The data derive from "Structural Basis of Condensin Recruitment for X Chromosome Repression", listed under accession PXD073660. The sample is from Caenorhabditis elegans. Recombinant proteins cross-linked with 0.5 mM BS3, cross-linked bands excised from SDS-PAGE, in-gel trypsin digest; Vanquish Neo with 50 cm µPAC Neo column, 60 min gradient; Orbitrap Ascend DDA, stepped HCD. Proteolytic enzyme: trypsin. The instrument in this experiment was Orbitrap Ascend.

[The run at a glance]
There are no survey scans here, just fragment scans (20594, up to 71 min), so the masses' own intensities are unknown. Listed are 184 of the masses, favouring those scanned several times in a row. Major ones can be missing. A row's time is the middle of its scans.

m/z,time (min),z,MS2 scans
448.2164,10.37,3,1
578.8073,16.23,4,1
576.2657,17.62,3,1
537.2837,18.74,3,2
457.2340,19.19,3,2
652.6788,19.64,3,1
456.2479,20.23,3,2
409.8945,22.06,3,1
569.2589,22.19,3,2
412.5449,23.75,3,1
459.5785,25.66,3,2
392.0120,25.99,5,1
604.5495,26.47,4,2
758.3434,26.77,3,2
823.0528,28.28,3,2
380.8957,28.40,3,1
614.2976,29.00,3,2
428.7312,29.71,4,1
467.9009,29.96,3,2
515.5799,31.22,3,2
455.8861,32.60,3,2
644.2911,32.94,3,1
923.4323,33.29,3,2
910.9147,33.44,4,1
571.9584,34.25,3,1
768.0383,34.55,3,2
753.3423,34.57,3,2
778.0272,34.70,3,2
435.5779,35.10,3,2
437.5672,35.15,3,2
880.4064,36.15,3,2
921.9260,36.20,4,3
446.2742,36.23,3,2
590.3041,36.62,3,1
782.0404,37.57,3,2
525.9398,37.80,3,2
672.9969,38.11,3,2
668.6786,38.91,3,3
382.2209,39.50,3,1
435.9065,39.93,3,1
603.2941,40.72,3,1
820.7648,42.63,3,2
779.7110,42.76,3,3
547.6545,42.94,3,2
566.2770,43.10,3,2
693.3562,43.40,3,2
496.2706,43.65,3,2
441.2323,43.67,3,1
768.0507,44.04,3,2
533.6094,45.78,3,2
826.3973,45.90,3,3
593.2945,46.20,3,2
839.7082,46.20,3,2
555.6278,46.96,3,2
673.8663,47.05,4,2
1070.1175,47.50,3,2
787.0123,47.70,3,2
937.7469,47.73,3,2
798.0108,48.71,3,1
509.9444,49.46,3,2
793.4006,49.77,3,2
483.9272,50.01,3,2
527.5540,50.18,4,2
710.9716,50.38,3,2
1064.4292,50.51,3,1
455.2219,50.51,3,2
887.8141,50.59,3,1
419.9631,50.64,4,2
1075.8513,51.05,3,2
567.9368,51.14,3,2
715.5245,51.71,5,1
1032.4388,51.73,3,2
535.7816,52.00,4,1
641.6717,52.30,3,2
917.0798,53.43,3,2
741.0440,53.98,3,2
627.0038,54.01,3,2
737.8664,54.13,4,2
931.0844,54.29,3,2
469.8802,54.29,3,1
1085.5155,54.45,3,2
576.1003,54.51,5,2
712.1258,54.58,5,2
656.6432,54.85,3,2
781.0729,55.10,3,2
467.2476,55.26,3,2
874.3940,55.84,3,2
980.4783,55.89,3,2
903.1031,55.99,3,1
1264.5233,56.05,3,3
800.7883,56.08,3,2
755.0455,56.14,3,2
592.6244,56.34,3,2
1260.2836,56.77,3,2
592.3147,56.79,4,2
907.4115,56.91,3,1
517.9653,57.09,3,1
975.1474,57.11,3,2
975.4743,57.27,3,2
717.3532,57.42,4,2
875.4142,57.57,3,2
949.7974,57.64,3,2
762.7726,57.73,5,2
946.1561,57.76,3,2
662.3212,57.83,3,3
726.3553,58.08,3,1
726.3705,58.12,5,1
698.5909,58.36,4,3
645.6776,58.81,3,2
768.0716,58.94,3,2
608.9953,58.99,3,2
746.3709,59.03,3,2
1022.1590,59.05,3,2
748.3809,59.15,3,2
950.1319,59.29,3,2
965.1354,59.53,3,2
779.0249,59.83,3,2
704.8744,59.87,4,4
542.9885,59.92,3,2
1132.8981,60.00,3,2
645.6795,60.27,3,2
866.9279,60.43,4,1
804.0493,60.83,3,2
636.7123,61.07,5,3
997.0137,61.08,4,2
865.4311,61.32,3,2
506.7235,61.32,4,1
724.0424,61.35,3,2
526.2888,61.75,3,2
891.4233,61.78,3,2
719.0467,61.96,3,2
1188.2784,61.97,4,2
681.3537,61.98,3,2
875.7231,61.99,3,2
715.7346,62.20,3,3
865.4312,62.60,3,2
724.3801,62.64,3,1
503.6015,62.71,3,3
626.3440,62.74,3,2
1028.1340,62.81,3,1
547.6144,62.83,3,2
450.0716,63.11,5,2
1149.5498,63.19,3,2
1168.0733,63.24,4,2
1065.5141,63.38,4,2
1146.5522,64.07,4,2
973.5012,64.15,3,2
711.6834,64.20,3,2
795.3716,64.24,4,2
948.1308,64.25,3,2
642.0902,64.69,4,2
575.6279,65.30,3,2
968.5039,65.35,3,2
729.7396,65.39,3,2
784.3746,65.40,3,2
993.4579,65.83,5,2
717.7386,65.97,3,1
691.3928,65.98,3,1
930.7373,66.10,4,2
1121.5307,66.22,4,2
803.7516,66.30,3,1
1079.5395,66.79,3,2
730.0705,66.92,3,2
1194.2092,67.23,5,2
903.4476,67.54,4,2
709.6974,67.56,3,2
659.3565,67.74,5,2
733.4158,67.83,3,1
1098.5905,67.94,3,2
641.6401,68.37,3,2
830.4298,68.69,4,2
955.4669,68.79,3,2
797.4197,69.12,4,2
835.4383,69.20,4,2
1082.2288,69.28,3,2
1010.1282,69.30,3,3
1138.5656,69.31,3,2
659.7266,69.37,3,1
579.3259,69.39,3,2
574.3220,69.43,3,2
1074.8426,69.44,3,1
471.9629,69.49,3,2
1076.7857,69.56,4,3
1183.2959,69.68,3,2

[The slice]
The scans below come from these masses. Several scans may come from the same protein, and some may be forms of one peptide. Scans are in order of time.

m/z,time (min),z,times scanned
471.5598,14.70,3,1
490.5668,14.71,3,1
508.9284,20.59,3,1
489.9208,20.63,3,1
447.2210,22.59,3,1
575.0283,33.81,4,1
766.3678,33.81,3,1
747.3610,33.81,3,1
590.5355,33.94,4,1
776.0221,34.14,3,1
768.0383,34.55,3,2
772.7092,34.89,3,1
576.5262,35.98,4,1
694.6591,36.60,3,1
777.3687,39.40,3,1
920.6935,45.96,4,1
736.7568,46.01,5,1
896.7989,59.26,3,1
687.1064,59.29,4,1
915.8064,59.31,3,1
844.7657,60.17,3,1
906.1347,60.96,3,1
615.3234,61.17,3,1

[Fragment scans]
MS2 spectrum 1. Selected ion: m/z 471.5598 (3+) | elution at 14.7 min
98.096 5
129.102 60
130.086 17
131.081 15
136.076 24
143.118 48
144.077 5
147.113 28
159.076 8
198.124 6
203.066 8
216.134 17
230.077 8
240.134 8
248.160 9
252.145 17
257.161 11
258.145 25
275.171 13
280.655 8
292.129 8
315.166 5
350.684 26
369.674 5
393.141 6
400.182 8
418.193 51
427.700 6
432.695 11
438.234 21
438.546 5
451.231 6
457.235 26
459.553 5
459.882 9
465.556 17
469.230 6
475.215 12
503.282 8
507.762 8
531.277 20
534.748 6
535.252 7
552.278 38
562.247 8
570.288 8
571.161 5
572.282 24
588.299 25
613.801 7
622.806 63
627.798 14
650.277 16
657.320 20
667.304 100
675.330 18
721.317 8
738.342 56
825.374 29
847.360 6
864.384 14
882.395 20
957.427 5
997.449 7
Peak annotations: 129.102 y1-18; 130.086 y1-17; 131.081 SA-28 internal; 136.076 Imm-Y; 147.113 y1; 159.076 SA internal; 198.124 b2-18; 203.066 SD internal; 216.134 b2; 230.077 DN internal; 257.161 y2-18; 258.145 y2-17; 275.171 y2; 292.129 YQ internal; 369.674 y6^2; 393.141 DNY internal; 400.182 b4-18; 418.193 b4; 432.695 y8-18^2; 438.234 y3; 465.556 parent-18^3; 503.282 a5; 531.277 b5; 535.252 y4-17; 552.278 y4; 570.288 b6-18; 588.299 b6; 650.277 y5-17; 657.320 b7-18; 667.304 y5; 675.330 b7; 721.317 y6-17; 738.342 y6; 825.374 y7; 864.384 y8-18; 882.395 y8; 957.427 b10-18
Top hit: SKSDIGSADNYQK (near certain)
From: Mitotic chromosome and X-chromosome-associated protein mix-1 (mix-1, Q09591)

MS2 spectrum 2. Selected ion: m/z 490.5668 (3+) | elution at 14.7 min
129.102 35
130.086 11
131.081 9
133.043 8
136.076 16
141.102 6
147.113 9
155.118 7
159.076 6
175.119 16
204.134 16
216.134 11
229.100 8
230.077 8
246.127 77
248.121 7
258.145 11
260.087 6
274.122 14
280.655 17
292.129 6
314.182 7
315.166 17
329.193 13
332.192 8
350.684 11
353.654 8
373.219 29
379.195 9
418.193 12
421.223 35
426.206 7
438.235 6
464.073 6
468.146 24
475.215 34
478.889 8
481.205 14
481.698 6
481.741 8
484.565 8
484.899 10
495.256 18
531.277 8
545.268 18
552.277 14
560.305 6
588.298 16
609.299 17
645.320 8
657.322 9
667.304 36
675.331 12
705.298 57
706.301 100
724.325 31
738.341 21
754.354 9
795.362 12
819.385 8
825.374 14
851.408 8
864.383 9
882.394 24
Peak annotations: none
Top hit: no reliable match

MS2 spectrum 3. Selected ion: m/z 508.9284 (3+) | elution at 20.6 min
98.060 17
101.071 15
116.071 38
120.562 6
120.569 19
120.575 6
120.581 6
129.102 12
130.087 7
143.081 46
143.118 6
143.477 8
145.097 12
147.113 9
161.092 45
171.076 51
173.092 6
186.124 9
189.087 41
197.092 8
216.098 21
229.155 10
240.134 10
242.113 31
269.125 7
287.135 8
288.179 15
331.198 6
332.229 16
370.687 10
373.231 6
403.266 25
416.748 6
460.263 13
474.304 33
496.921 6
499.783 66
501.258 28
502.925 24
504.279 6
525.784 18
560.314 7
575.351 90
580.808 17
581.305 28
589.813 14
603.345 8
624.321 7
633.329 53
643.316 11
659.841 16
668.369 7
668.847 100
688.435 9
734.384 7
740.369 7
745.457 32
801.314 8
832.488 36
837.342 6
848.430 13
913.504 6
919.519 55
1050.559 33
Peak annotations: 101.071 Imm-Q; 129.102 y1-18; 130.087 y1-17; 143.081 AA internal; 145.097 TA-28 internal; 147.113 y1; 161.092 a2; 171.076 b2-18; 173.092 TA internal; 189.087 b2; 216.098 SQ internal; 242.113 b3-18; 269.125 ASQ-18 internal; 287.135 ASQ internal; 288.179 y5^2; 332.229 y2; 373.231 y7^2; 403.266 y3; 416.748 y8^2; 460.263 y9^2; 474.304 y4; 502.925 parent-18^3; 525.784 y10^2; 575.351 y5; 580.808 y11-18^2; 581.305 y11-17^2; 589.813 y11^2; 624.321 y12-18^2; 633.329 y12^2; 659.841 y13-18^2; 668.847 y13^2; 688.435 y6; 745.457 y7; 832.488 y8; 837.342 b9; 919.519 y9; 1050.559 y10
Top hit: STASQMSSGITAAK[+57.0215]K (very likely)
From: Mitotic chromosome and X-chromosome-associated protein mix-1 (mix-1, Q09591)

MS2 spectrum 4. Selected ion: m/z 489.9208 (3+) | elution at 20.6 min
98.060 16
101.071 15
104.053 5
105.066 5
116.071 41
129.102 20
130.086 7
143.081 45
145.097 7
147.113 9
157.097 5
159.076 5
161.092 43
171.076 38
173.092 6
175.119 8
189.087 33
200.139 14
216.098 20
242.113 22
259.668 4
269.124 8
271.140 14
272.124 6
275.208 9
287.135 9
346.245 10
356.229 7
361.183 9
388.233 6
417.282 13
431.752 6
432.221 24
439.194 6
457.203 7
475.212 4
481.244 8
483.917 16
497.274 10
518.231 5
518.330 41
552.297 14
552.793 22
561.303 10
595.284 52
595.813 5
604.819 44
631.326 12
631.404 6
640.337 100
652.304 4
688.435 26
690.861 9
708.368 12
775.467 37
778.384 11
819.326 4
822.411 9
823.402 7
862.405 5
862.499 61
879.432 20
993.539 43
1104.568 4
Relative to scan 3, the neutral mass is about 57.02 Da lighter. Recurring here: scan 3's b2 and y1. Shifted by that mass, divided by the ion's charge: scan 3's y2 to 275.208, y3 to 346.245, y4 to 417.282, y5 to 518.330, y5^2 to 259.668.
Peak annotations: 101.071 Imm-Q; 104.053 Imm-M; 129.102 y1-18; 130.086 y1-17; 143.081 AA internal; 145.097 TA-28 internal; 147.113 y1; 159.076 AS internal; 161.092 a2; 171.076 b2-18; 173.092 TA internal; 189.087 b2; 200.139 AK internal; 216.098 SQ internal; 242.113 b3-18; 259.668 y5^2; 269.124 ASQ-18 internal; 275.208 y2; 287.135 ASQ internal; 346.245 y3; 388.233 y8^2; 417.282 y4; 431.752 y9^2; 457.203 b5-18; 475.212 b5; 483.917 parent-18^3; 497.274 y10^2; 518.330 y5; 552.297 y11-18^2; 552.793 y11-17^2; 561.303 y11^2; 595.813 y12-18^2; 604.819 y12^2; 631.326 y13-18^2; 640.337 y13^2; 688.435 y7; 690.861 y14^2; 775.467 y8; 819.326 b9-18; 862.499 y9; 993.539 y10; 1104.568 y11-17
Top hit: STASQMSSGITAAKK (near certain)
From: Mitotic chromosome and X-chromosome-associated protein mix-1 (mix-1, Q09591)

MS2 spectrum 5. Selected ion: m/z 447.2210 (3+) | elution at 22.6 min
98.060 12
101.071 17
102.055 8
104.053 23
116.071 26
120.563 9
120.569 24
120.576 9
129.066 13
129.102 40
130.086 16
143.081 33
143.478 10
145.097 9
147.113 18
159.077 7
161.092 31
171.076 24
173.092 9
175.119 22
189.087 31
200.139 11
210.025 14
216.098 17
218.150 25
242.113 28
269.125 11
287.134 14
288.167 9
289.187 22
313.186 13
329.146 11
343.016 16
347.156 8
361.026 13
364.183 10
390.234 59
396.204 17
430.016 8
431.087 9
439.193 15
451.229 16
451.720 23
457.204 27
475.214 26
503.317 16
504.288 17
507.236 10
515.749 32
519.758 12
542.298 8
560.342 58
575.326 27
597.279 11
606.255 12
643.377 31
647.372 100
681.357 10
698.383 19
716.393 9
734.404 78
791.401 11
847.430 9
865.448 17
Compared with scan 4, the neutral mass is about 128.10 Da lighter. Recurring here: scan 4's b2, b5 and y1. Moved by the same mass: that scan's y3 to 218.150 (y2 here), y4 to 289.187 (y3 here), y5 to 390.234 (y4 here), y7 to 560.342 (y6 here), y8 to 647.372 (y7 here).
Peak annotations: 101.071 Imm-Q; 104.053 Imm-M; 129.102 y1-18; 130.086 y1-17; 143.081 AA internal; 145.097 y3^2; 147.113 y1; 159.077 AS internal; 161.092 a2; 171.076 b2-18; 173.092 TA internal; 189.087 b2; 200.139 y2-18; 216.098 SQ internal; 218.150 y2; 242.113 b3-18; 269.125 ASQ-18 internal; 287.134 ASQ internal; 289.187 y3; 329.146 b4-18; 347.156 b4; 390.234 y4; 457.204 b5-18; 475.214 b5; 503.317 y5; 560.342 y6; 606.255 b6; 647.372 y7; 716.393 y8-18; 734.404 y8; 847.430 y9-18; 865.448 y9
Top hit: STASQMSSGITAAK (near certain)
From: Mitotic chromosome and X-chromosome-associated protein mix-1 (mix-1, Q09591)

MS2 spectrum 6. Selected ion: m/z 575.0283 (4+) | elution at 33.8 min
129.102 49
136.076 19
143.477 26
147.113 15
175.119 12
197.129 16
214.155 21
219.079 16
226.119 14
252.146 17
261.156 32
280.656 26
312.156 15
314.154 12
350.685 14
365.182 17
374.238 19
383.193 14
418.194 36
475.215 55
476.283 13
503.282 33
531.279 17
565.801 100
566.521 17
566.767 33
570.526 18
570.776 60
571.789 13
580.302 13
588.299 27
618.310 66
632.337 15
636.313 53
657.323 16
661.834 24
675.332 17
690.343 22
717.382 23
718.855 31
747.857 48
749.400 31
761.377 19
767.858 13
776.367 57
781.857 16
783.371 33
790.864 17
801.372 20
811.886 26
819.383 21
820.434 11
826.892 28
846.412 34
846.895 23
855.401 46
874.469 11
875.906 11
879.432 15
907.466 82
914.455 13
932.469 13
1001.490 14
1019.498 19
Against scan 1, this peptide measures about 884.43 Da heavier. The peaks in common include that scan's b4, b5, b6, b7 and y1. Moved by the same mass, divided by the ion's charge: scan 1's y6^2 to 811.886 (y13^2 here).
Peak annotations: 129.102 y1-18; 136.076 Imm-Y; 147.113 y1; 252.146 y4^2; 261.156 y2; 374.238 y3; 418.194 b4; 503.282 y4; 531.279 b5; 570.526 parent-18^4; 570.776 parent-17^4; 571.789 y9-17^2; 580.302 y9^2; 588.299 b6; 618.310 y5; 657.323 b7-18; 661.834 y10^2; 675.332 b7; 717.382 y6; 718.855 y11^2; 767.858 y12-17^2; 776.367 y12^2; 781.857 b14-18^2; 790.864 b14^2; 811.886 y13^2; 846.895 y14-17^2; 855.401 y14^2
Top hit: SKSDIGSADNYQK[+57.0215]EVDEINK (likely)
From: Mitotic chromosome and X-chromosome-associated protein mix-1 (mix-1, Q09591), if the peptide is right

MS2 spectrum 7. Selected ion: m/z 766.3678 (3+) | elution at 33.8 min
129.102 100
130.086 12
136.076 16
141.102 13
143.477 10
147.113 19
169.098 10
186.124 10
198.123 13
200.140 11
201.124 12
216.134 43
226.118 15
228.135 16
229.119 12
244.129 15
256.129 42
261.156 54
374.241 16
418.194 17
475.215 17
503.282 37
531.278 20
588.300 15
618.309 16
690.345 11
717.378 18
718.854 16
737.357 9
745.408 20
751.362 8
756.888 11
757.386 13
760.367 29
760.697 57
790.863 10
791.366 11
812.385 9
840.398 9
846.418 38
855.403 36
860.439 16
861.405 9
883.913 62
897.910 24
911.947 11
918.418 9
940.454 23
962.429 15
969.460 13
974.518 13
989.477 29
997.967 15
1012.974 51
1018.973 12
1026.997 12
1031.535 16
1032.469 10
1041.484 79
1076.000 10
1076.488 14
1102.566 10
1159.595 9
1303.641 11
Peak annotations: none
Top hit: unidentified

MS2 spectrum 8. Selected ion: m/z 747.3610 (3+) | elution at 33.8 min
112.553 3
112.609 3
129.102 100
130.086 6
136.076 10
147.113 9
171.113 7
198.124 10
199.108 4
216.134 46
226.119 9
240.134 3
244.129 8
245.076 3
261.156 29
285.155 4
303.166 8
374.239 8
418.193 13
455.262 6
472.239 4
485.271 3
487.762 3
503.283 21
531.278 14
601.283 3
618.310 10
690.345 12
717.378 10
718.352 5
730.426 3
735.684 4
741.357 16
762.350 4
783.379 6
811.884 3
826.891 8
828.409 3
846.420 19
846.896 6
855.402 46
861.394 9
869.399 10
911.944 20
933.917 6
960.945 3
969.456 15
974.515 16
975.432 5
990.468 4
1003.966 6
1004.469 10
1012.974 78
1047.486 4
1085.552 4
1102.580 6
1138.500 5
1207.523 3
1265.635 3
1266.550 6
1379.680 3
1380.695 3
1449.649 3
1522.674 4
Against scan 1, this peptide measures about 827.40 Da heavier. The peaks in common include that scan's b2, b4, b5 and y1. Shifted by that mass, divided by the ion's charge: scan 1's y2 to 1102.580 (y9 here), y3 to 1265.635 (y10 here), y4 to 1379.680 (y11 here), y6^2 to 783.379 (y13^2 here).
Peak annotations: 129.102 y1-18; 130.086 y1-17; 136.076 Imm-Y; 147.113 y1; 171.113 IG internal; 198.124 b2-18; 199.108 b2-17; 216.134 b2; 244.129 y2-17; 245.076 DE internal; 261.156 y2; 285.155 b3-18; 303.166 b3; 374.239 y3; 418.193 b4; 472.239 KEVD internal; 485.271 y4-18; 487.762 y8^2; 503.283 y4; 531.278 b5; 601.283 y5-17; 618.310 y5; 690.345 y11^2; 717.378 y6; 718.352 y19^3; 741.357 parent-18^3; 762.350 b14^2; 783.379 y13^2; 811.884 b15^2; 826.891 y14^2; 828.409 y7-18; 846.420 y7; 846.896 y15-17^2; 855.402 y15^2; 861.394 b9; 869.399 b16^2; 911.944 y16^2; 933.917 b17^2; 960.945 y17-17^2; 969.456 y17^2; 974.515 y8; 975.432 b10; 990.468 b18^2; 1003.966 y18-18^2; 1004.469 y18-17^2; 1012.974 y18^2; 1047.486 b19^2; 1085.552 y9-17; 1102.580 y9; 1138.500 b11; 1265.635 y10; 1266.550 b12; 1379.680 y11; 1380.695 y11 isotope
Top hit: SKSDIGSADNYQKEVDEINK (near certain)
From: Mitotic chromosome and X-chromosome-associated protein mix-1 (mix-1, Q09591)

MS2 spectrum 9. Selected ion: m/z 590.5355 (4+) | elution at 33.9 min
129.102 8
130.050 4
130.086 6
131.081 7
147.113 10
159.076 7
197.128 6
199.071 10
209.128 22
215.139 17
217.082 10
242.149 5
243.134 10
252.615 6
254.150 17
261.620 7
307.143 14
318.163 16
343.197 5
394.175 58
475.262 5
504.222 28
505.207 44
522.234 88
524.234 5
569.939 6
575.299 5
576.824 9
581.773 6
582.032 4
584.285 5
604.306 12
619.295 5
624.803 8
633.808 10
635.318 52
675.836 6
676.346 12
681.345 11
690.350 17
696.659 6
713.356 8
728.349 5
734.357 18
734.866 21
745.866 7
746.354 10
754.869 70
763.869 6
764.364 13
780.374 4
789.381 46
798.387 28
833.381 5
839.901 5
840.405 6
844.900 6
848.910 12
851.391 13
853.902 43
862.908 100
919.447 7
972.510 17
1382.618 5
Peak annotations: 129.102 y1-18; 130.086 y1-17; 131.081 a2; 147.113 y1; 159.076 b2; 197.128 TI-18 internal; 199.071 ES-18 internal; 215.139 TI internal; 217.082 ES internal; 242.149 IQ internal; 243.134 IE internal; 252.615 y4-18^2; 254.150 b3-18; 261.620 y4^2; 307.143 y2; 318.163 y5^2; 343.197 b4; 394.175 y3; 504.222 y4-18; 505.207 y4-17; 522.234 y4; 581.773 b11-17^2; 624.803 b12-18^2; 633.808 b12^2; 635.318 y5; 681.345 b13-18^2; 690.350 b13^2; 696.659 y18^3; 728.349 y12-18^2; 734.357 y19^3; 745.866 b14-18^2; 746.354 y6-18; 754.869 b14^2; 764.364 y6; 789.381 b15-18^2; 798.387 b15^2; 833.381 y7-18; 851.391 y7; 853.902 b16-18^2; 862.908 b16^2; 919.447 b17^2
Top hit: GTIANDKGEH[+57.0215]VSIESEIQSC[+57.0215]K (long shot) / GTIANDK[+57.0215]GEHVSIESEIQSC[+57.0215]K (long shot) / GTIANDKGE[+57.0215]HVSIESEIQSC[+57.0215]K (long shot) / GTIAND[+57.0215]KGEHVSIESEIQSC[+57.0215]K (long shot)
These differ only in where the modification sits.
From: Mitotic chromosome and X-chromosome-associated protein mix-1 (mix-1, Q09591), if the peptide is right

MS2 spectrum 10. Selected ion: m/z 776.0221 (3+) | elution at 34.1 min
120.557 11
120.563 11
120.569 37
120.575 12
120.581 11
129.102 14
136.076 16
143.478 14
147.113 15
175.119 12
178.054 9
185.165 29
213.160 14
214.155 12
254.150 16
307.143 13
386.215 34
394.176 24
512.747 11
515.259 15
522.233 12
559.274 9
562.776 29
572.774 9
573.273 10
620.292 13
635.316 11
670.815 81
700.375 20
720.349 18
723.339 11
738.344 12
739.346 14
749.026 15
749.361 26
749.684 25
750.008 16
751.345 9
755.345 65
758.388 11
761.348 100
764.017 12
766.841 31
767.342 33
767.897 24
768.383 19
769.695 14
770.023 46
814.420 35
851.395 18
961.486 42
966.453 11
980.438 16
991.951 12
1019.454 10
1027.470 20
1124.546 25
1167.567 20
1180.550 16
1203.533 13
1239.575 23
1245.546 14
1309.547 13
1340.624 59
Peak annotations: none
Top hit: none found

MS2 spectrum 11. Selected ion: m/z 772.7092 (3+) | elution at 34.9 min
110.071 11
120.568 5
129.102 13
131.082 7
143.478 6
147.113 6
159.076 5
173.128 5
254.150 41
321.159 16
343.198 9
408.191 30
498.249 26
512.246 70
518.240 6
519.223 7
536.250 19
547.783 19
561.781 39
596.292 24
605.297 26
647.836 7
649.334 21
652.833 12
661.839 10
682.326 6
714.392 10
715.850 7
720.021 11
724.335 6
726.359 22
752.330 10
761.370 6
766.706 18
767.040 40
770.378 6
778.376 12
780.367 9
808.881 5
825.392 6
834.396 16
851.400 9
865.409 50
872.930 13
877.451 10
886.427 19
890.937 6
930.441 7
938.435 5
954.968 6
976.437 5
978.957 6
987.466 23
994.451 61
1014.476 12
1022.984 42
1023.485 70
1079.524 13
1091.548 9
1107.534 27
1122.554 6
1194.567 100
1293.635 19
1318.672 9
Peak annotations: 110.071 Imm-H; 129.102 y1-18; 131.082 a2; 147.113 y1; 159.076 b2; 254.150 b3-18; 321.159 y2; 343.198 b4; 408.191 y3; 512.246 b10^2; 518.240 y4-18; 519.223 y4-17; 536.250 y4; 561.781 b11^2; 596.292 b12-18^2; 605.297 b12^2; 649.334 y5; 652.833 b13-18^2; 661.839 b13^2; 682.326 y18^3; 715.850 y12^2; 720.021 y19^3; 726.359 b14^2; 761.370 b15-17^2; 766.706 parent-18^3; 767.040 parent-17^3; 778.376 y6; 780.367 y13^2; 808.881 y14^2; 825.392 b16-18^2; 834.396 b16^2; 865.409 y7; 872.930 y15^2; 886.427 b9; 890.937 b17^2; 930.441 y16^2; 954.968 b18^2; 976.437 y8-18; 978.957 y17-17^2; 987.466 y17^2; 994.451 y8; 1014.476 y18-17^2; 1022.984 y18^2; 1023.485 b10; 1079.524 y19^2; 1107.534 y9; 1122.554 b11; 1194.567 y10; 1293.635 y11
Top hit: GTIANDKGEHVSIESEIQSC[+71.0371]K (very likely)
From: Mitotic chromosome and X-chromosome-associated protein mix-1 (mix-1, Q09591)

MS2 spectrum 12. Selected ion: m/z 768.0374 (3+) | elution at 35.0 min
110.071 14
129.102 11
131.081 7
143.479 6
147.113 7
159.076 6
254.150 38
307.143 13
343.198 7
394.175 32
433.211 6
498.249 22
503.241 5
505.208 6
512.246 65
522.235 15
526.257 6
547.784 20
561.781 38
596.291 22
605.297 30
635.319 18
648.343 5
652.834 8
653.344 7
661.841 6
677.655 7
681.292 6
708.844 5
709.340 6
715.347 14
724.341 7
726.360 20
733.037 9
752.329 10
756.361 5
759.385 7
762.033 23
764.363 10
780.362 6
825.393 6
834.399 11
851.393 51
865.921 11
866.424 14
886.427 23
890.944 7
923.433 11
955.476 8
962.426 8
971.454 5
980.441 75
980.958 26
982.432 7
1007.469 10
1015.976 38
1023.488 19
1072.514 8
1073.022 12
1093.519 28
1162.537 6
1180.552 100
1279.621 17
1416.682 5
Against scan 11, the neutral mass is about 14.02 Da lighter. The peaks in common include scan 11's b10^2, b11^2, b12^2, b13^2, b14^2, b16^2, b17^2 and y1. Shifted by that mass: that scan's y2 to 307.143, y3 to 394.175, y4 to 522.235, y5 to 635.319, y6 to 764.363.
Peak annotations: 110.071 Imm-H; 129.102 y1-18; 131.081 a2; 147.113 y1; 159.076 b2; 254.150 b3-18; 307.143 y2; 343.198 b4; 394.175 y3; 503.241 b10-18^2; 505.208 y4-17; 512.246 b10^2; 522.235 y4; 561.781 b11^2; 596.291 b12-18^2; 605.297 b12^2; 635.319 y5; 652.834 b13-18^2; 661.841 b13^2; 677.655 y18^3; 708.844 y12^2; 709.340 y12^2 isotope; 715.347 y19^3; 726.360 b14^2; 762.033 parent-18^3; 764.363 y6; 825.393 b16-18^2; 834.399 b16^2; 851.393 y7; 865.921 y15^2; 866.424 y15^2 isotope; 886.427 b9; 890.944 b17^2; 923.433 y16^2; 962.426 y8-18; 971.454 y17-18^2; 980.441 y8; 1007.469 y18-17^2; 1015.976 y18^2; 1023.488 b10; 1072.514 y19^2; 1073.022 y19^2 isotope; 1093.519 y9; 1162.537 y10-18; 1180.552 y10; 1279.621 y11; 1416.682 y12
Top hit: GTIANDKGEHVSIESEIQSC[+57.0215]K (near certain)
From: Mitotic chromosome and X-chromosome-associated protein mix-1 (mix-1, Q09591)

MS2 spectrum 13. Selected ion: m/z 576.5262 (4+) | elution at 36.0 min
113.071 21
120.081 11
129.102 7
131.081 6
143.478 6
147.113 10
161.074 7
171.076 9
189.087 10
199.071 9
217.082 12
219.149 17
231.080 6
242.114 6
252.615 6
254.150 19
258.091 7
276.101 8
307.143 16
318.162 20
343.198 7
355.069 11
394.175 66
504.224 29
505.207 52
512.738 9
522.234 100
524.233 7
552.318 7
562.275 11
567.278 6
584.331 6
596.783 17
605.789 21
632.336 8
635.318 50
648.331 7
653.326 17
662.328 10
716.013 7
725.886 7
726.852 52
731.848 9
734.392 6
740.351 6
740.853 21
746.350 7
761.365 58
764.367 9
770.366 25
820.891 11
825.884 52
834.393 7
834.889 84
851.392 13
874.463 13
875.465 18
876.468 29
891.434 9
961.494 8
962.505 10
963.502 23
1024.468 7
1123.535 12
Against scan 12, the neutral mass is about 0.99 Da heavier. Shared peaks include that scan's b4, y1, y2, y3, y4, y5, y6 and y7. Shifted by that mass, divided by the ion's charge: scan 12's b10 to 1024.468, b10^2 to 512.738, b11^2 to 562.275, b12^2 to 605.789, b13^2 to 662.328.
Peak annotations: 129.102 y1-18; 131.081 a2; 147.113 y1; 189.087 ES-28 internal; 199.071 ES-18 internal; 217.082 ES internal; 252.615 y4-18^2; 254.150 b3-18; 307.143 y2; 318.162 y5^2; 343.198 b4; 394.175 y3; 504.224 y4-18; 505.207 y4-17; 512.738 b10^2; 522.234 y4; 562.275 b11^2; 596.783 b12-18^2; 605.789 b12^2; 635.318 y5; 653.326 b13-18^2; 662.328 b13^2; 726.852 b14^2; 740.351 b8-18; 746.350 y6-18; 761.365 b15-18^2; 764.367 y6; 770.366 b15^2; 825.884 b16-18^2; 834.889 b16^2; 851.392 y7; 891.434 b17^2; 1024.468 b10; 1123.535 b11
Top hit: GTIAN[+0.9840]DKGEHVSIESEIQSC[+57.0215]K (very likely)
From: Mitotic chromosome and X-chromosome-associated protein mix-1 (mix-1, Q09591)

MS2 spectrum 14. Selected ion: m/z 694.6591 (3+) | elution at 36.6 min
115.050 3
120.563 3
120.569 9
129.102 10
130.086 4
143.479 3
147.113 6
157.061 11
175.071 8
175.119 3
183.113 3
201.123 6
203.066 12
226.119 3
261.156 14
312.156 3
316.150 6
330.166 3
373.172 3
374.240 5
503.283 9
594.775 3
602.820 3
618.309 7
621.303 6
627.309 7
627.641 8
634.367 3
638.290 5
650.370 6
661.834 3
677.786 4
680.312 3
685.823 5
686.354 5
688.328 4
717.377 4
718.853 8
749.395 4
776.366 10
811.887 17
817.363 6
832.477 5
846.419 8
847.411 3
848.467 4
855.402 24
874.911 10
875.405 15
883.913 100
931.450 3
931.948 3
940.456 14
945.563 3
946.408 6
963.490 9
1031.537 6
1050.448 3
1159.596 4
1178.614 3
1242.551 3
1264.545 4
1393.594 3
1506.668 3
Relative to scan 8, this peptide measures about 158.11 Da lighter. Shared peaks include scan 8's y1, y2, y3, y4, y5, y6 and y7. Shifted by that mass, divided by the ion's charge: scan 8's b5 to 373.172 (b4 here), y15^2 to 776.366 (y12^2 here).
Peak annotations: 129.102 y1-18; 130.086 y1-17; 147.113 y1; 175.071 a2; 203.066 b2; 261.156 y2; 316.150 b3; 373.172 b4; 374.240 y3; 503.283 y4; 618.309 y5; 627.309 y16^3; 627.641 y16^3 isotope; 661.834 y10^2; 717.377 y6; 718.853 y11^2; 776.366 y12^2; 811.887 y13^2; 846.419 y7; 855.402 y14^2; 874.911 y15-18^2; 875.405 y15-17^2; 883.913 y15^2; 931.450 y16-18^2; 931.948 y16-17^2; 940.456 y16^2; 1031.537 y8; 1159.596 y9
Top hit: SDIGSADNYQK[+57.0215]EVDEINK (very likely)
From: Mitotic chromosome and X-chromosome-associated protein mix-1 (mix-1, Q09591)

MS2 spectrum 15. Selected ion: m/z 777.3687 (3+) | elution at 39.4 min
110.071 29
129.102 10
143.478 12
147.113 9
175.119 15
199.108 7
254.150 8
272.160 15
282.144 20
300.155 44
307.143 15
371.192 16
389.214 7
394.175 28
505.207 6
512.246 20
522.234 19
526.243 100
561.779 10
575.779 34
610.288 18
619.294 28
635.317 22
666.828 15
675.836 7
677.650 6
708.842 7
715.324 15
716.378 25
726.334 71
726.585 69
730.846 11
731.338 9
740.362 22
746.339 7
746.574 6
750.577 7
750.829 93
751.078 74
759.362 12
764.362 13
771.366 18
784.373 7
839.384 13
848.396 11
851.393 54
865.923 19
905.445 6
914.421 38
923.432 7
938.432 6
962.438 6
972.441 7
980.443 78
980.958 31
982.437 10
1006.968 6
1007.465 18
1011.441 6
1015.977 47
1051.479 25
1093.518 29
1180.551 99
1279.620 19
Peak annotations: 110.071 Imm-H; 129.102 y1-18; 147.113 y1; 272.160 a3; 282.144 b3-18; 300.155 b3; 307.143 y2; 371.192 b4; 394.175 y3; 505.207 y4-17; 522.234 y4; 526.243 b10^2; 575.779 b11^2; 610.288 b12-18^2; 619.294 b12^2; 635.317 y5; 666.828 b13-18^2; 675.836 b13^2; 677.650 y18^3; 708.842 y12^2; 740.362 b14^2; 764.362 y6; 771.366 parent-18^3; 839.384 b16-18^2; 848.396 b16^2; 851.393 y7; 865.923 y15^2; 914.421 b9; 923.432 y16^2; 980.443 y8; 1006.968 y18-18^2; 1007.465 y18-17^2; 1015.977 y18^2; 1051.479 b10; 1093.518 y9; 1180.551 y10; 1279.620 y11
Top hit: [+27.9949]-GTIANDKGEHVSIESEIQSC[+57.0215]K (toss-up) / GT[+27.9949]IANDKGEHVSIESEIQSC[+57.0215]K (long shot)
These differ only in where the modification sits.
From: Mitotic chromosome and X-chromosome-associated protein mix-1 (mix-1, Q09591)

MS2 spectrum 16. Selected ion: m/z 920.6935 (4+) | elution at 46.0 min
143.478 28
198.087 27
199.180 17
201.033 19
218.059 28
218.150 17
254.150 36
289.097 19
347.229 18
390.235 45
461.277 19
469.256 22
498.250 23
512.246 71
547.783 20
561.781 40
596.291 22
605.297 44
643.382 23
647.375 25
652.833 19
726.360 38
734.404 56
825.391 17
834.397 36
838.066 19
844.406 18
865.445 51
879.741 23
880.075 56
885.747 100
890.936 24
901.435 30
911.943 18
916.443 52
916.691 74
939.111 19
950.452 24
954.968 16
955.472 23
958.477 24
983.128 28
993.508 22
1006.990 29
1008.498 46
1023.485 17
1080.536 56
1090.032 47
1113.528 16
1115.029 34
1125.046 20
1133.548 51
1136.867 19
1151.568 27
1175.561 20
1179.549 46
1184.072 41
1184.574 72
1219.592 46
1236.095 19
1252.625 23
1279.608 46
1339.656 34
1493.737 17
Relative to scan 12, the neutral mass is about 1377.65 Da heavier. Shared peaks include scan 12's b10, b10^2, b11^2, b12^2, b14^2, b16^2 and b17^2. Moved by the same mass, divided by the ion's charge: that scan's y18^3 to 1136.867 (y32^3 here).
Peak annotations: 218.150 y2; 254.150 b3-18; 390.235 y4; 512.246 b10^2; 561.781 b11^2; 596.291 b12-18^2; 605.297 b12^2; 647.375 y7; 652.833 b13-18^2; 726.360 b14^2; 734.404 y8; 825.391 b16-18^2; 834.397 b16^2; 865.445 y9; 890.936 b17^2; 916.443 parent-17^4; 916.691 parent-17^4 isotope; 939.111 b26^3; 950.452 y18^2; 954.968 b18^2; 955.472 b18^2 isotope; 993.508 y10; 1006.990 y19^2; 1023.485 b10; 1080.536 y11; 1115.029 y21^2; 1136.867 y32^3; 1151.568 y12; 1179.549 y22^2; 1236.095 y23^2; 1252.625 y13; 1279.608 y24^2; 1339.656 y14
Top hit: GTIANDKGEHVSIESEIQSC[+57.0215]K[+57.0215]STASQMSSGITAAK (likely)
From: Mitotic chromosome and X-chromosome-associated protein mix-1 (mix-1, Q09591), if the peptide is right

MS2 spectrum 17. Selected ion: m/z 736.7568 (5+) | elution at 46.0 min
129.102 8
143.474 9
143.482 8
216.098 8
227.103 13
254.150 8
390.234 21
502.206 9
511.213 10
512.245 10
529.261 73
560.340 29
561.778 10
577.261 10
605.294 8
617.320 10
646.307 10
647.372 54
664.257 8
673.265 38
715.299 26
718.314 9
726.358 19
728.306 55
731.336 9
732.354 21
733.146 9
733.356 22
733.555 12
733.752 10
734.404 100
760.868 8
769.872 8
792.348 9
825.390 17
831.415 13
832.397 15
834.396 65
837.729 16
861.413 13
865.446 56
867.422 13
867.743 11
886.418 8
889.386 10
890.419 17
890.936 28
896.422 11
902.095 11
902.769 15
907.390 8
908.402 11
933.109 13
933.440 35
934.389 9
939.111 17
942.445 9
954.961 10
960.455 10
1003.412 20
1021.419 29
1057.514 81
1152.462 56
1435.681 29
Peak annotations: 129.102 y1-18; 216.098 QS internal; 254.150 b3-18; 390.234 y4; 512.245 b10^2; 560.340 y6; 561.778 b11^2; 605.294 b12^2; 647.372 y7; 726.358 b14^2; 733.146 parent-18^5; 733.356 parent-17^5; 733.555 parent-17^5 isotope; 733.752 parent-17^5 2nd isotope; 734.404 y8; 760.868 b15-18^2; 769.872 b15^2; 825.390 b16-18^2; 834.396 b16^2; 865.446 y9; 867.422 b24^3; 886.418 b9; 890.936 b17^2; 896.422 b25^3; 939.111 b26^3; 954.961 b18^2
Top hit: GTIANDKGEHVSIESEIQSC[+57.0215]K[+57.0215]STASQMSSGITAAK (long shot)
From: Mitotic chromosome and X-chromosome-associated protein mix-1 (mix-1, Q09591), if the peptide is right

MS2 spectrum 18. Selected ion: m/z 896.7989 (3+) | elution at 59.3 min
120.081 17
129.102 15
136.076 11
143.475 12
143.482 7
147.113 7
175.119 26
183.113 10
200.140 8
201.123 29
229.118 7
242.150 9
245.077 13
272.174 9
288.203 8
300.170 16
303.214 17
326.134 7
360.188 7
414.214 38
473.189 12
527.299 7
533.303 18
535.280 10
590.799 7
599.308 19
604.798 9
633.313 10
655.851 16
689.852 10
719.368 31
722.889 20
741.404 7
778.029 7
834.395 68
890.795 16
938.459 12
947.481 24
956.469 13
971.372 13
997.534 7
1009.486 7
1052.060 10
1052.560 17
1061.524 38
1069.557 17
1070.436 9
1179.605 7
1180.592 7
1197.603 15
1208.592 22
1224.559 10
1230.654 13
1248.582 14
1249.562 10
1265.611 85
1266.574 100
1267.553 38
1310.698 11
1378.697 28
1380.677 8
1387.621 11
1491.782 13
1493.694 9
Peak annotations: 120.081 Imm-F; 175.119 y1; 201.123 a2; 229.118 b2; 242.150 QL internal; 245.077 DE internal; 303.214 y2; 326.134 b3-18; 360.188 y6^2; 473.189 b4; 533.303 y4; 535.280 b9^2; 590.799 b10-17^2; 599.308 b10^2; 604.798 y10^2; 633.313 y11^2; 655.851 b11^2; 689.852 y12^2; 719.368 y6; 834.395 y7; 890.795 parent-18^3; 938.459 b8-18; 947.481 y8; 956.469 b8; 1052.060 y18^2; 1052.560 y18^2 isotope; 1061.524 y9; 1069.557 b9; 1179.605 b10-18; 1180.592 b10-17; 1197.603 b10; 1208.592 y10; 1248.582 y11-17; 1265.611 y11; 1310.698 b11; 1378.697 y12; 1491.782 y13
Top hit: EVDEINKQLQLLGFNIDADTEKR (near certain)
From: Mitotic chromosome and X-chromosome-associated protein mix-1 (mix-1, Q09591)

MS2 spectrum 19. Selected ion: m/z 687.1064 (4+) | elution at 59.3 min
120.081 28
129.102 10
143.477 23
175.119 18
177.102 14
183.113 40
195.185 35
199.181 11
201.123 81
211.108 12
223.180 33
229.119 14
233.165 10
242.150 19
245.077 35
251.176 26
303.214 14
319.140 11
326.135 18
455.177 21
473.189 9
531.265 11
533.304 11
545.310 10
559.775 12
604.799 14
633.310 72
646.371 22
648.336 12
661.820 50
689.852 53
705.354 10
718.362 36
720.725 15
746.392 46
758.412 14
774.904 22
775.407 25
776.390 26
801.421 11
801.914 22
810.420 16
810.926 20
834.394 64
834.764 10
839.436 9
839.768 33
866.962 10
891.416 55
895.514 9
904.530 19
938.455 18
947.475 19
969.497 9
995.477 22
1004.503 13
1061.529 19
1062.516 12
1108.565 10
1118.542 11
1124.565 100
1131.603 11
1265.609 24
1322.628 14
Relative to scan 18, the neutral mass is about 57.02 Da heavier. The peaks in common include scan 18's y4, y7, y8, y9, y10^2, y11, y11^2 and y12^2.
Peak annotations: 120.081 Imm-F; 175.119 y1; 201.123 a2; 211.108 b2-18; 229.119 b2; 242.150 QL internal; 245.077 DE internal; 303.214 y2; 319.140 GFN internal; 326.135 b3-18; 455.177 b4-18; 473.189 b4; 531.265 y9^2; 533.304 y4; 604.799 y10^2; 633.310 y11^2; 648.336 y5; 689.852 y12^2; 720.725 y18^3; 746.392 y13^2; 758.412 y19^3; 801.421 y20^3; 801.914 y14-17^2; 810.420 y14^2; 810.926 y14^2 isotope; 834.394 y7; 839.768 y21^3; 866.962 y15^2; 947.475 y8; 995.477 b8-18; 1061.529 y9; 1108.565 b9-18; 1265.609 y11
Top hit: EVDEINK[+57.0215]QLQLLGFNIDADTEKR (toss-up) / EVDEINKQLQLLGFNIDAD[+57.0215]TEKR (long shot)
These differ only in where the modification sits.
From: Mitotic chromosome and X-chromosome-associated protein mix-1 (mix-1, Q09591), if the peptide is right

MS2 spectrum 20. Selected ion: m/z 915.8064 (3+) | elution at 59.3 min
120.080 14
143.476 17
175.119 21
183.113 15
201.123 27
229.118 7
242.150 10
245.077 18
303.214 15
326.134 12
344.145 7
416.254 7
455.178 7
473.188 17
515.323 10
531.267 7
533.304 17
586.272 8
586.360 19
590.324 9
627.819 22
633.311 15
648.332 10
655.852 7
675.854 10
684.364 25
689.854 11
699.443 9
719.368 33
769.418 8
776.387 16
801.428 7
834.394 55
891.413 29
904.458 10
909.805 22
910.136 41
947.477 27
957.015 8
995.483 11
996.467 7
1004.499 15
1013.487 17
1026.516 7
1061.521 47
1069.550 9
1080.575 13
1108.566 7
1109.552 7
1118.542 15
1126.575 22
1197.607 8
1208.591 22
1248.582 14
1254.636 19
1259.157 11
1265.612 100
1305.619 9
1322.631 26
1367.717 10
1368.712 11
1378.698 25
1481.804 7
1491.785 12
Compared with scan 18, this peptide measures about 57.02 Da heavier. Shared peaks include scan 18's y8, y9, y10, y11, y11^2, y12, y12^2 and y13. Moved by the same mass, divided by the ion's charge: scan 18's b8 to 1013.487, b9 to 1126.575, b10 to 1254.636, b10^2 to 627.819, b11 to 1367.717.
Peak annotations: 120.080 Imm-F; 175.119 y1; 201.123 a2; 229.118 b2; 242.150 QL internal; 245.077 DE internal; 303.214 y2; 326.134 b3-18; 344.145 b3; 455.178 b4-18; 473.188 b4; 531.267 y9^2; 533.304 y4; 586.272 b5; 627.819 b10^2; 633.311 y11^2; 648.332 y5; 675.854 b11-17^2; 684.364 b11^2; 689.854 y12^2; 719.368 y6; 769.418 b13^2; 801.428 y20^3; 834.394 y7; 909.805 parent-18^3; 910.136 parent-17^3; 947.477 y8; 995.483 b8-18; 996.467 b8-17; 1013.487 b8; 1061.521 y9; 1080.575 y18^2; 1108.566 b9-18; 1109.552 b9-17; 1126.575 b9; 1208.591 y10; 1248.582 y11-17; 1254.636 b10; 1259.157 y21^2; 1265.612 y11; 1367.717 b11; 1368.712 b11 isotope; 1378.698 y12; 1491.785 y13
Top hit: EVDEINK[+57.0215]QLQLLGFNIDADTEKR (likely)
From: Mitotic chromosome and X-chromosome-associated protein mix-1 (mix-1, Q09591), if the peptide is right

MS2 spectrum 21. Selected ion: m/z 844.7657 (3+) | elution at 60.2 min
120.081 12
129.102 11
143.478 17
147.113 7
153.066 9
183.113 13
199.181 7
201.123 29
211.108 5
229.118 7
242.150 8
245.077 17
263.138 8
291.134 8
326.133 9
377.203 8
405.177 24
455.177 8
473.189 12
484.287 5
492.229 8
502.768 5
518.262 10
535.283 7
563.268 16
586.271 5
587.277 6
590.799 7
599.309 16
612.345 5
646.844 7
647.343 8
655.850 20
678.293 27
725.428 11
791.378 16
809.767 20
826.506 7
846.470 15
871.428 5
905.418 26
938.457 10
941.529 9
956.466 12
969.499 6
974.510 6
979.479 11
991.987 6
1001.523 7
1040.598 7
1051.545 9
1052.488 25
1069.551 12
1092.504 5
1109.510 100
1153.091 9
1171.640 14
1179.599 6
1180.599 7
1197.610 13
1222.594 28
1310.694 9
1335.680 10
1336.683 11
Compared with scan 18, the neutral mass is about 156.10 Da lighter. Recurring here: scan 18's b4, b8, b9, b9^2, b10, b10^2, b11 and b11^2. Moved by the same mass: scan 18's y2 to 147.113 (y1 here), y4 to 377.203 (y3 here), y6 to 563.268 (y5 here), y7 to 678.293 (y6 here), y8 to 791.378 (y7 here).
Peak annotations: 120.081 Imm-F; 129.102 y1-18; 147.113 y1; 201.123 a2; 211.108 b2-18; 229.118 b2; 242.150 QL internal; 245.077 DE internal; 326.133 b3-18; 377.203 y3; 455.177 b4-18; 473.189 b4; 484.287 INKQ internal; 492.229 y4; 535.283 b9^2; 563.268 y5; 586.271 b5; 590.799 b10-17^2; 599.309 b10^2; 646.844 b11-18^2; 647.343 b11-17^2; 655.850 b11^2; 678.293 y6; 791.378 y7; 905.418 y8; 938.457 b8-18; 956.466 b8; 1051.545 b9-18; 1052.488 y9; 1069.551 b9; 1109.510 y10; 1179.599 b10-18; 1180.599 b10-18 isotope; 1197.610 b10; 1222.594 y11; 1310.694 b11; 1335.680 y12; 1336.683 y12 isotope
Top hit: EVDEINKQLQLLGFNIDADTEK (near certain)
From: Mitotic chromosome and X-chromosome-associated protein mix-1 (mix-1, Q09591)

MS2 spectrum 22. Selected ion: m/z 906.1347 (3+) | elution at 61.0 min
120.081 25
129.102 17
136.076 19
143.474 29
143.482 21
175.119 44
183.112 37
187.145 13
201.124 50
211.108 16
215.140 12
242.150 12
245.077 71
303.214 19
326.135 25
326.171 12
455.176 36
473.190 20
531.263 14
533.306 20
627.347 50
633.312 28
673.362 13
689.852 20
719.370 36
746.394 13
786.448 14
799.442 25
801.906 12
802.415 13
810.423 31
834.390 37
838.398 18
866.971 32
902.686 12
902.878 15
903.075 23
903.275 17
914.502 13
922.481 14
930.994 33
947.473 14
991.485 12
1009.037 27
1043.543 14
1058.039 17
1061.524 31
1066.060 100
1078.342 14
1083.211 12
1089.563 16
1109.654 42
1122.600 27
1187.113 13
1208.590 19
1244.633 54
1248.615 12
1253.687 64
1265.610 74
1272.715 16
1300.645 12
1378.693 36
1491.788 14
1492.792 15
Relative to scan 18, this peptide measures about 28.01 Da heavier. Recurring here: that scan's y8, y9, y10, y11, y11^2, y12, y12^2 and y13. Moved by the same mass, divided by the ion's charge: scan 18's y18^2 to 1066.060.
Peak annotations: 120.081 Imm-F; 175.119 y1; 201.124 a2; 211.108 b2-18; 242.150 QL internal; 245.077 DE internal; 303.214 y2; 326.135 b3-18; 455.176 b4-18; 473.190 b4; 531.263 y9^2; 533.306 y4; 633.312 y11^2; 689.852 y12^2; 719.370 y6; 746.394 y13^2; 801.906 y14-17^2; 802.415 y14-17^2 isotope; 810.423 y14^2; 834.390 y7; 838.398 b7-18; 866.971 y15^2; 922.481 y16-17^2; 930.994 y16^2; 947.473 y8; 1009.037 y17^2; 1061.524 y9; 1066.060 y18^2; 1122.600 y19^2; 1187.113 y20^2; 1208.590 y10; 1244.633 y21^2; 1265.610 y11; 1378.693 y12; 1491.788 y13; 1492.792 y13 isotope
Top hit: EVDEINK[+27.9949]QLQLLGFNIDADTEKR (very likely)
From: Mitotic chromosome and X-chromosome-associated protein mix-1 (mix-1, Q09591)

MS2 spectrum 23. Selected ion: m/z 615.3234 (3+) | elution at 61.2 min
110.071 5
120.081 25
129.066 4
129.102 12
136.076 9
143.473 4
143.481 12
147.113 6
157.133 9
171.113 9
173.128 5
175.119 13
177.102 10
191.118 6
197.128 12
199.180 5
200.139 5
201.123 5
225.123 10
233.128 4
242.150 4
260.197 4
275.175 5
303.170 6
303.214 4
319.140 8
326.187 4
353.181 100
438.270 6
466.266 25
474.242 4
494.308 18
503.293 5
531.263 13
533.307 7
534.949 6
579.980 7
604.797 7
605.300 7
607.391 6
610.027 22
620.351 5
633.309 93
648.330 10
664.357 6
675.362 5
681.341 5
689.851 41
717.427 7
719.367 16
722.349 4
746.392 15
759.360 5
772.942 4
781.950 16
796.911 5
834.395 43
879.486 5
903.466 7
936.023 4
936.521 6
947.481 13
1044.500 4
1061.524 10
Against scan 18, this peptide measures about 844.43 Da lighter. Recurring here: that scan's y4, y6, y7, y8, y9, y10^2, y11^2 and y12^2. Shifted by that mass: that scan's b9 to 225.123 (b2 here), b10 to 353.181 (b3 here), b11 to 466.266 (b4 here).
Peak annotations: 120.081 Imm-F; 171.113 LG internal; 175.119 y1; 197.128 a2; 225.123 b2; 242.150 LQ internal; 303.214 y2; 319.140 GFN internal; 353.181 b3; 438.270 a4; 466.266 b4; 474.242 y8^2; 531.263 y9^2; 533.307 y4; 604.797 y10^2; 605.300 y10^2 isotope; 633.309 y11^2; 648.330 y5; 681.341 y12-17^2; 689.851 y12^2; 719.367 y6; 746.392 y13^2; 834.395 y7; 947.481 y8; 1044.500 y9-17; 1061.524 y9
Top hit: [-17.0265]-QLQLLGFNIDADTEKR (near certain)
From: Mitotic chromosome and X-chromosome-associated protein mix-1 (mix-1, Q09591)

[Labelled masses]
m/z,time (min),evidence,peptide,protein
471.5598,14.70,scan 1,SKSDIGSADNYQK,mix-1
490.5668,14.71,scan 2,unknown,-
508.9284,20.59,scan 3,STASQMSSGITAAK[+57.0215]K,mix-1
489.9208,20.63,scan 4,STASQMSSGITAAKK,mix-1
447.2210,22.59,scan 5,STASQMSSGITAAK,mix-1
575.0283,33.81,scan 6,SKSDIGSADNYQK[+57.0215]EVDEINK (uncertain),"mix-1, if the peptide is right"
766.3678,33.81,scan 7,unknown,-
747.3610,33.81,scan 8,SKSDIGSADNYQKEVDEINK,mix-1
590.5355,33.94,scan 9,GTIANDKGEH[+57.0215]VSIESEIQSC[+57.0215]K (only a guess),"mix-1, if the peptide is right"
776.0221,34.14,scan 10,unknown,-
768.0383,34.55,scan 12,GTIANDKGEHVSIESEIQSC[+57.0215]K,mix-1
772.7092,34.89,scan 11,GTIANDKGEHVSIESEIQSC[+71.0371]K,mix-1
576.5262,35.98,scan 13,GTIAN[+0.9840]DKGEHVSIESEIQSC[+57.0215]K,mix-1
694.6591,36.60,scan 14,SDIGSADNYQK[+57.0215]EVDEINK,mix-1
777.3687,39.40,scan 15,[+27.9949]-GTIANDKGEHVSIESEIQSC[+57.0215]K (site uncertain),mix-1
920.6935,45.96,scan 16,GTIANDKGEHVSIESEIQSC[+57.0215]K[+57.0215]STASQMSSGITAAK (uncertain),"mix-1, if the peptide is right"
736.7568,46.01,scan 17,GTIANDKGEHVSIESEIQSC[+57.0215]K[+57.0215]STASQMSSGITAAK (only a guess),"mix-1, if the peptide is right"
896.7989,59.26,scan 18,EVDEINKQLQLLGFNIDADTEKR,mix-1
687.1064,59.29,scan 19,EVDEINK[+57.0215]QLQLLGFNIDADTEKR (uncertain),"mix-1, if the peptide is right"
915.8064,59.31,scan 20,EVDEINK[+57.0215]QLQLLGFNIDADTEKR (uncertain),"mix-1, if the peptide is right"
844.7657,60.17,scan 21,EVDEINKQLQLLGFNIDADTEK,mix-1
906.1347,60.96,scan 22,EVDEINK[+27.9949]QLQLLGFNIDADTEKR,mix-1
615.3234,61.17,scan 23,[-17.0265]-QLQLLGFNIDADTEKR,mix-1

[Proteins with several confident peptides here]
- Scans 1, 3, 4, 5, 8, 11, 12, 13, 14, 15, 18, 21, 22 and 23: 9 peptides of Mitotic chromosome and X-chromosome-associated protein mix-1 (mix-1, Q09591). These scans cover residues 385-420 and 443-478 of its 1244 residues. Scans 6, 9, 16, 17, 19 and 20 may belong here too.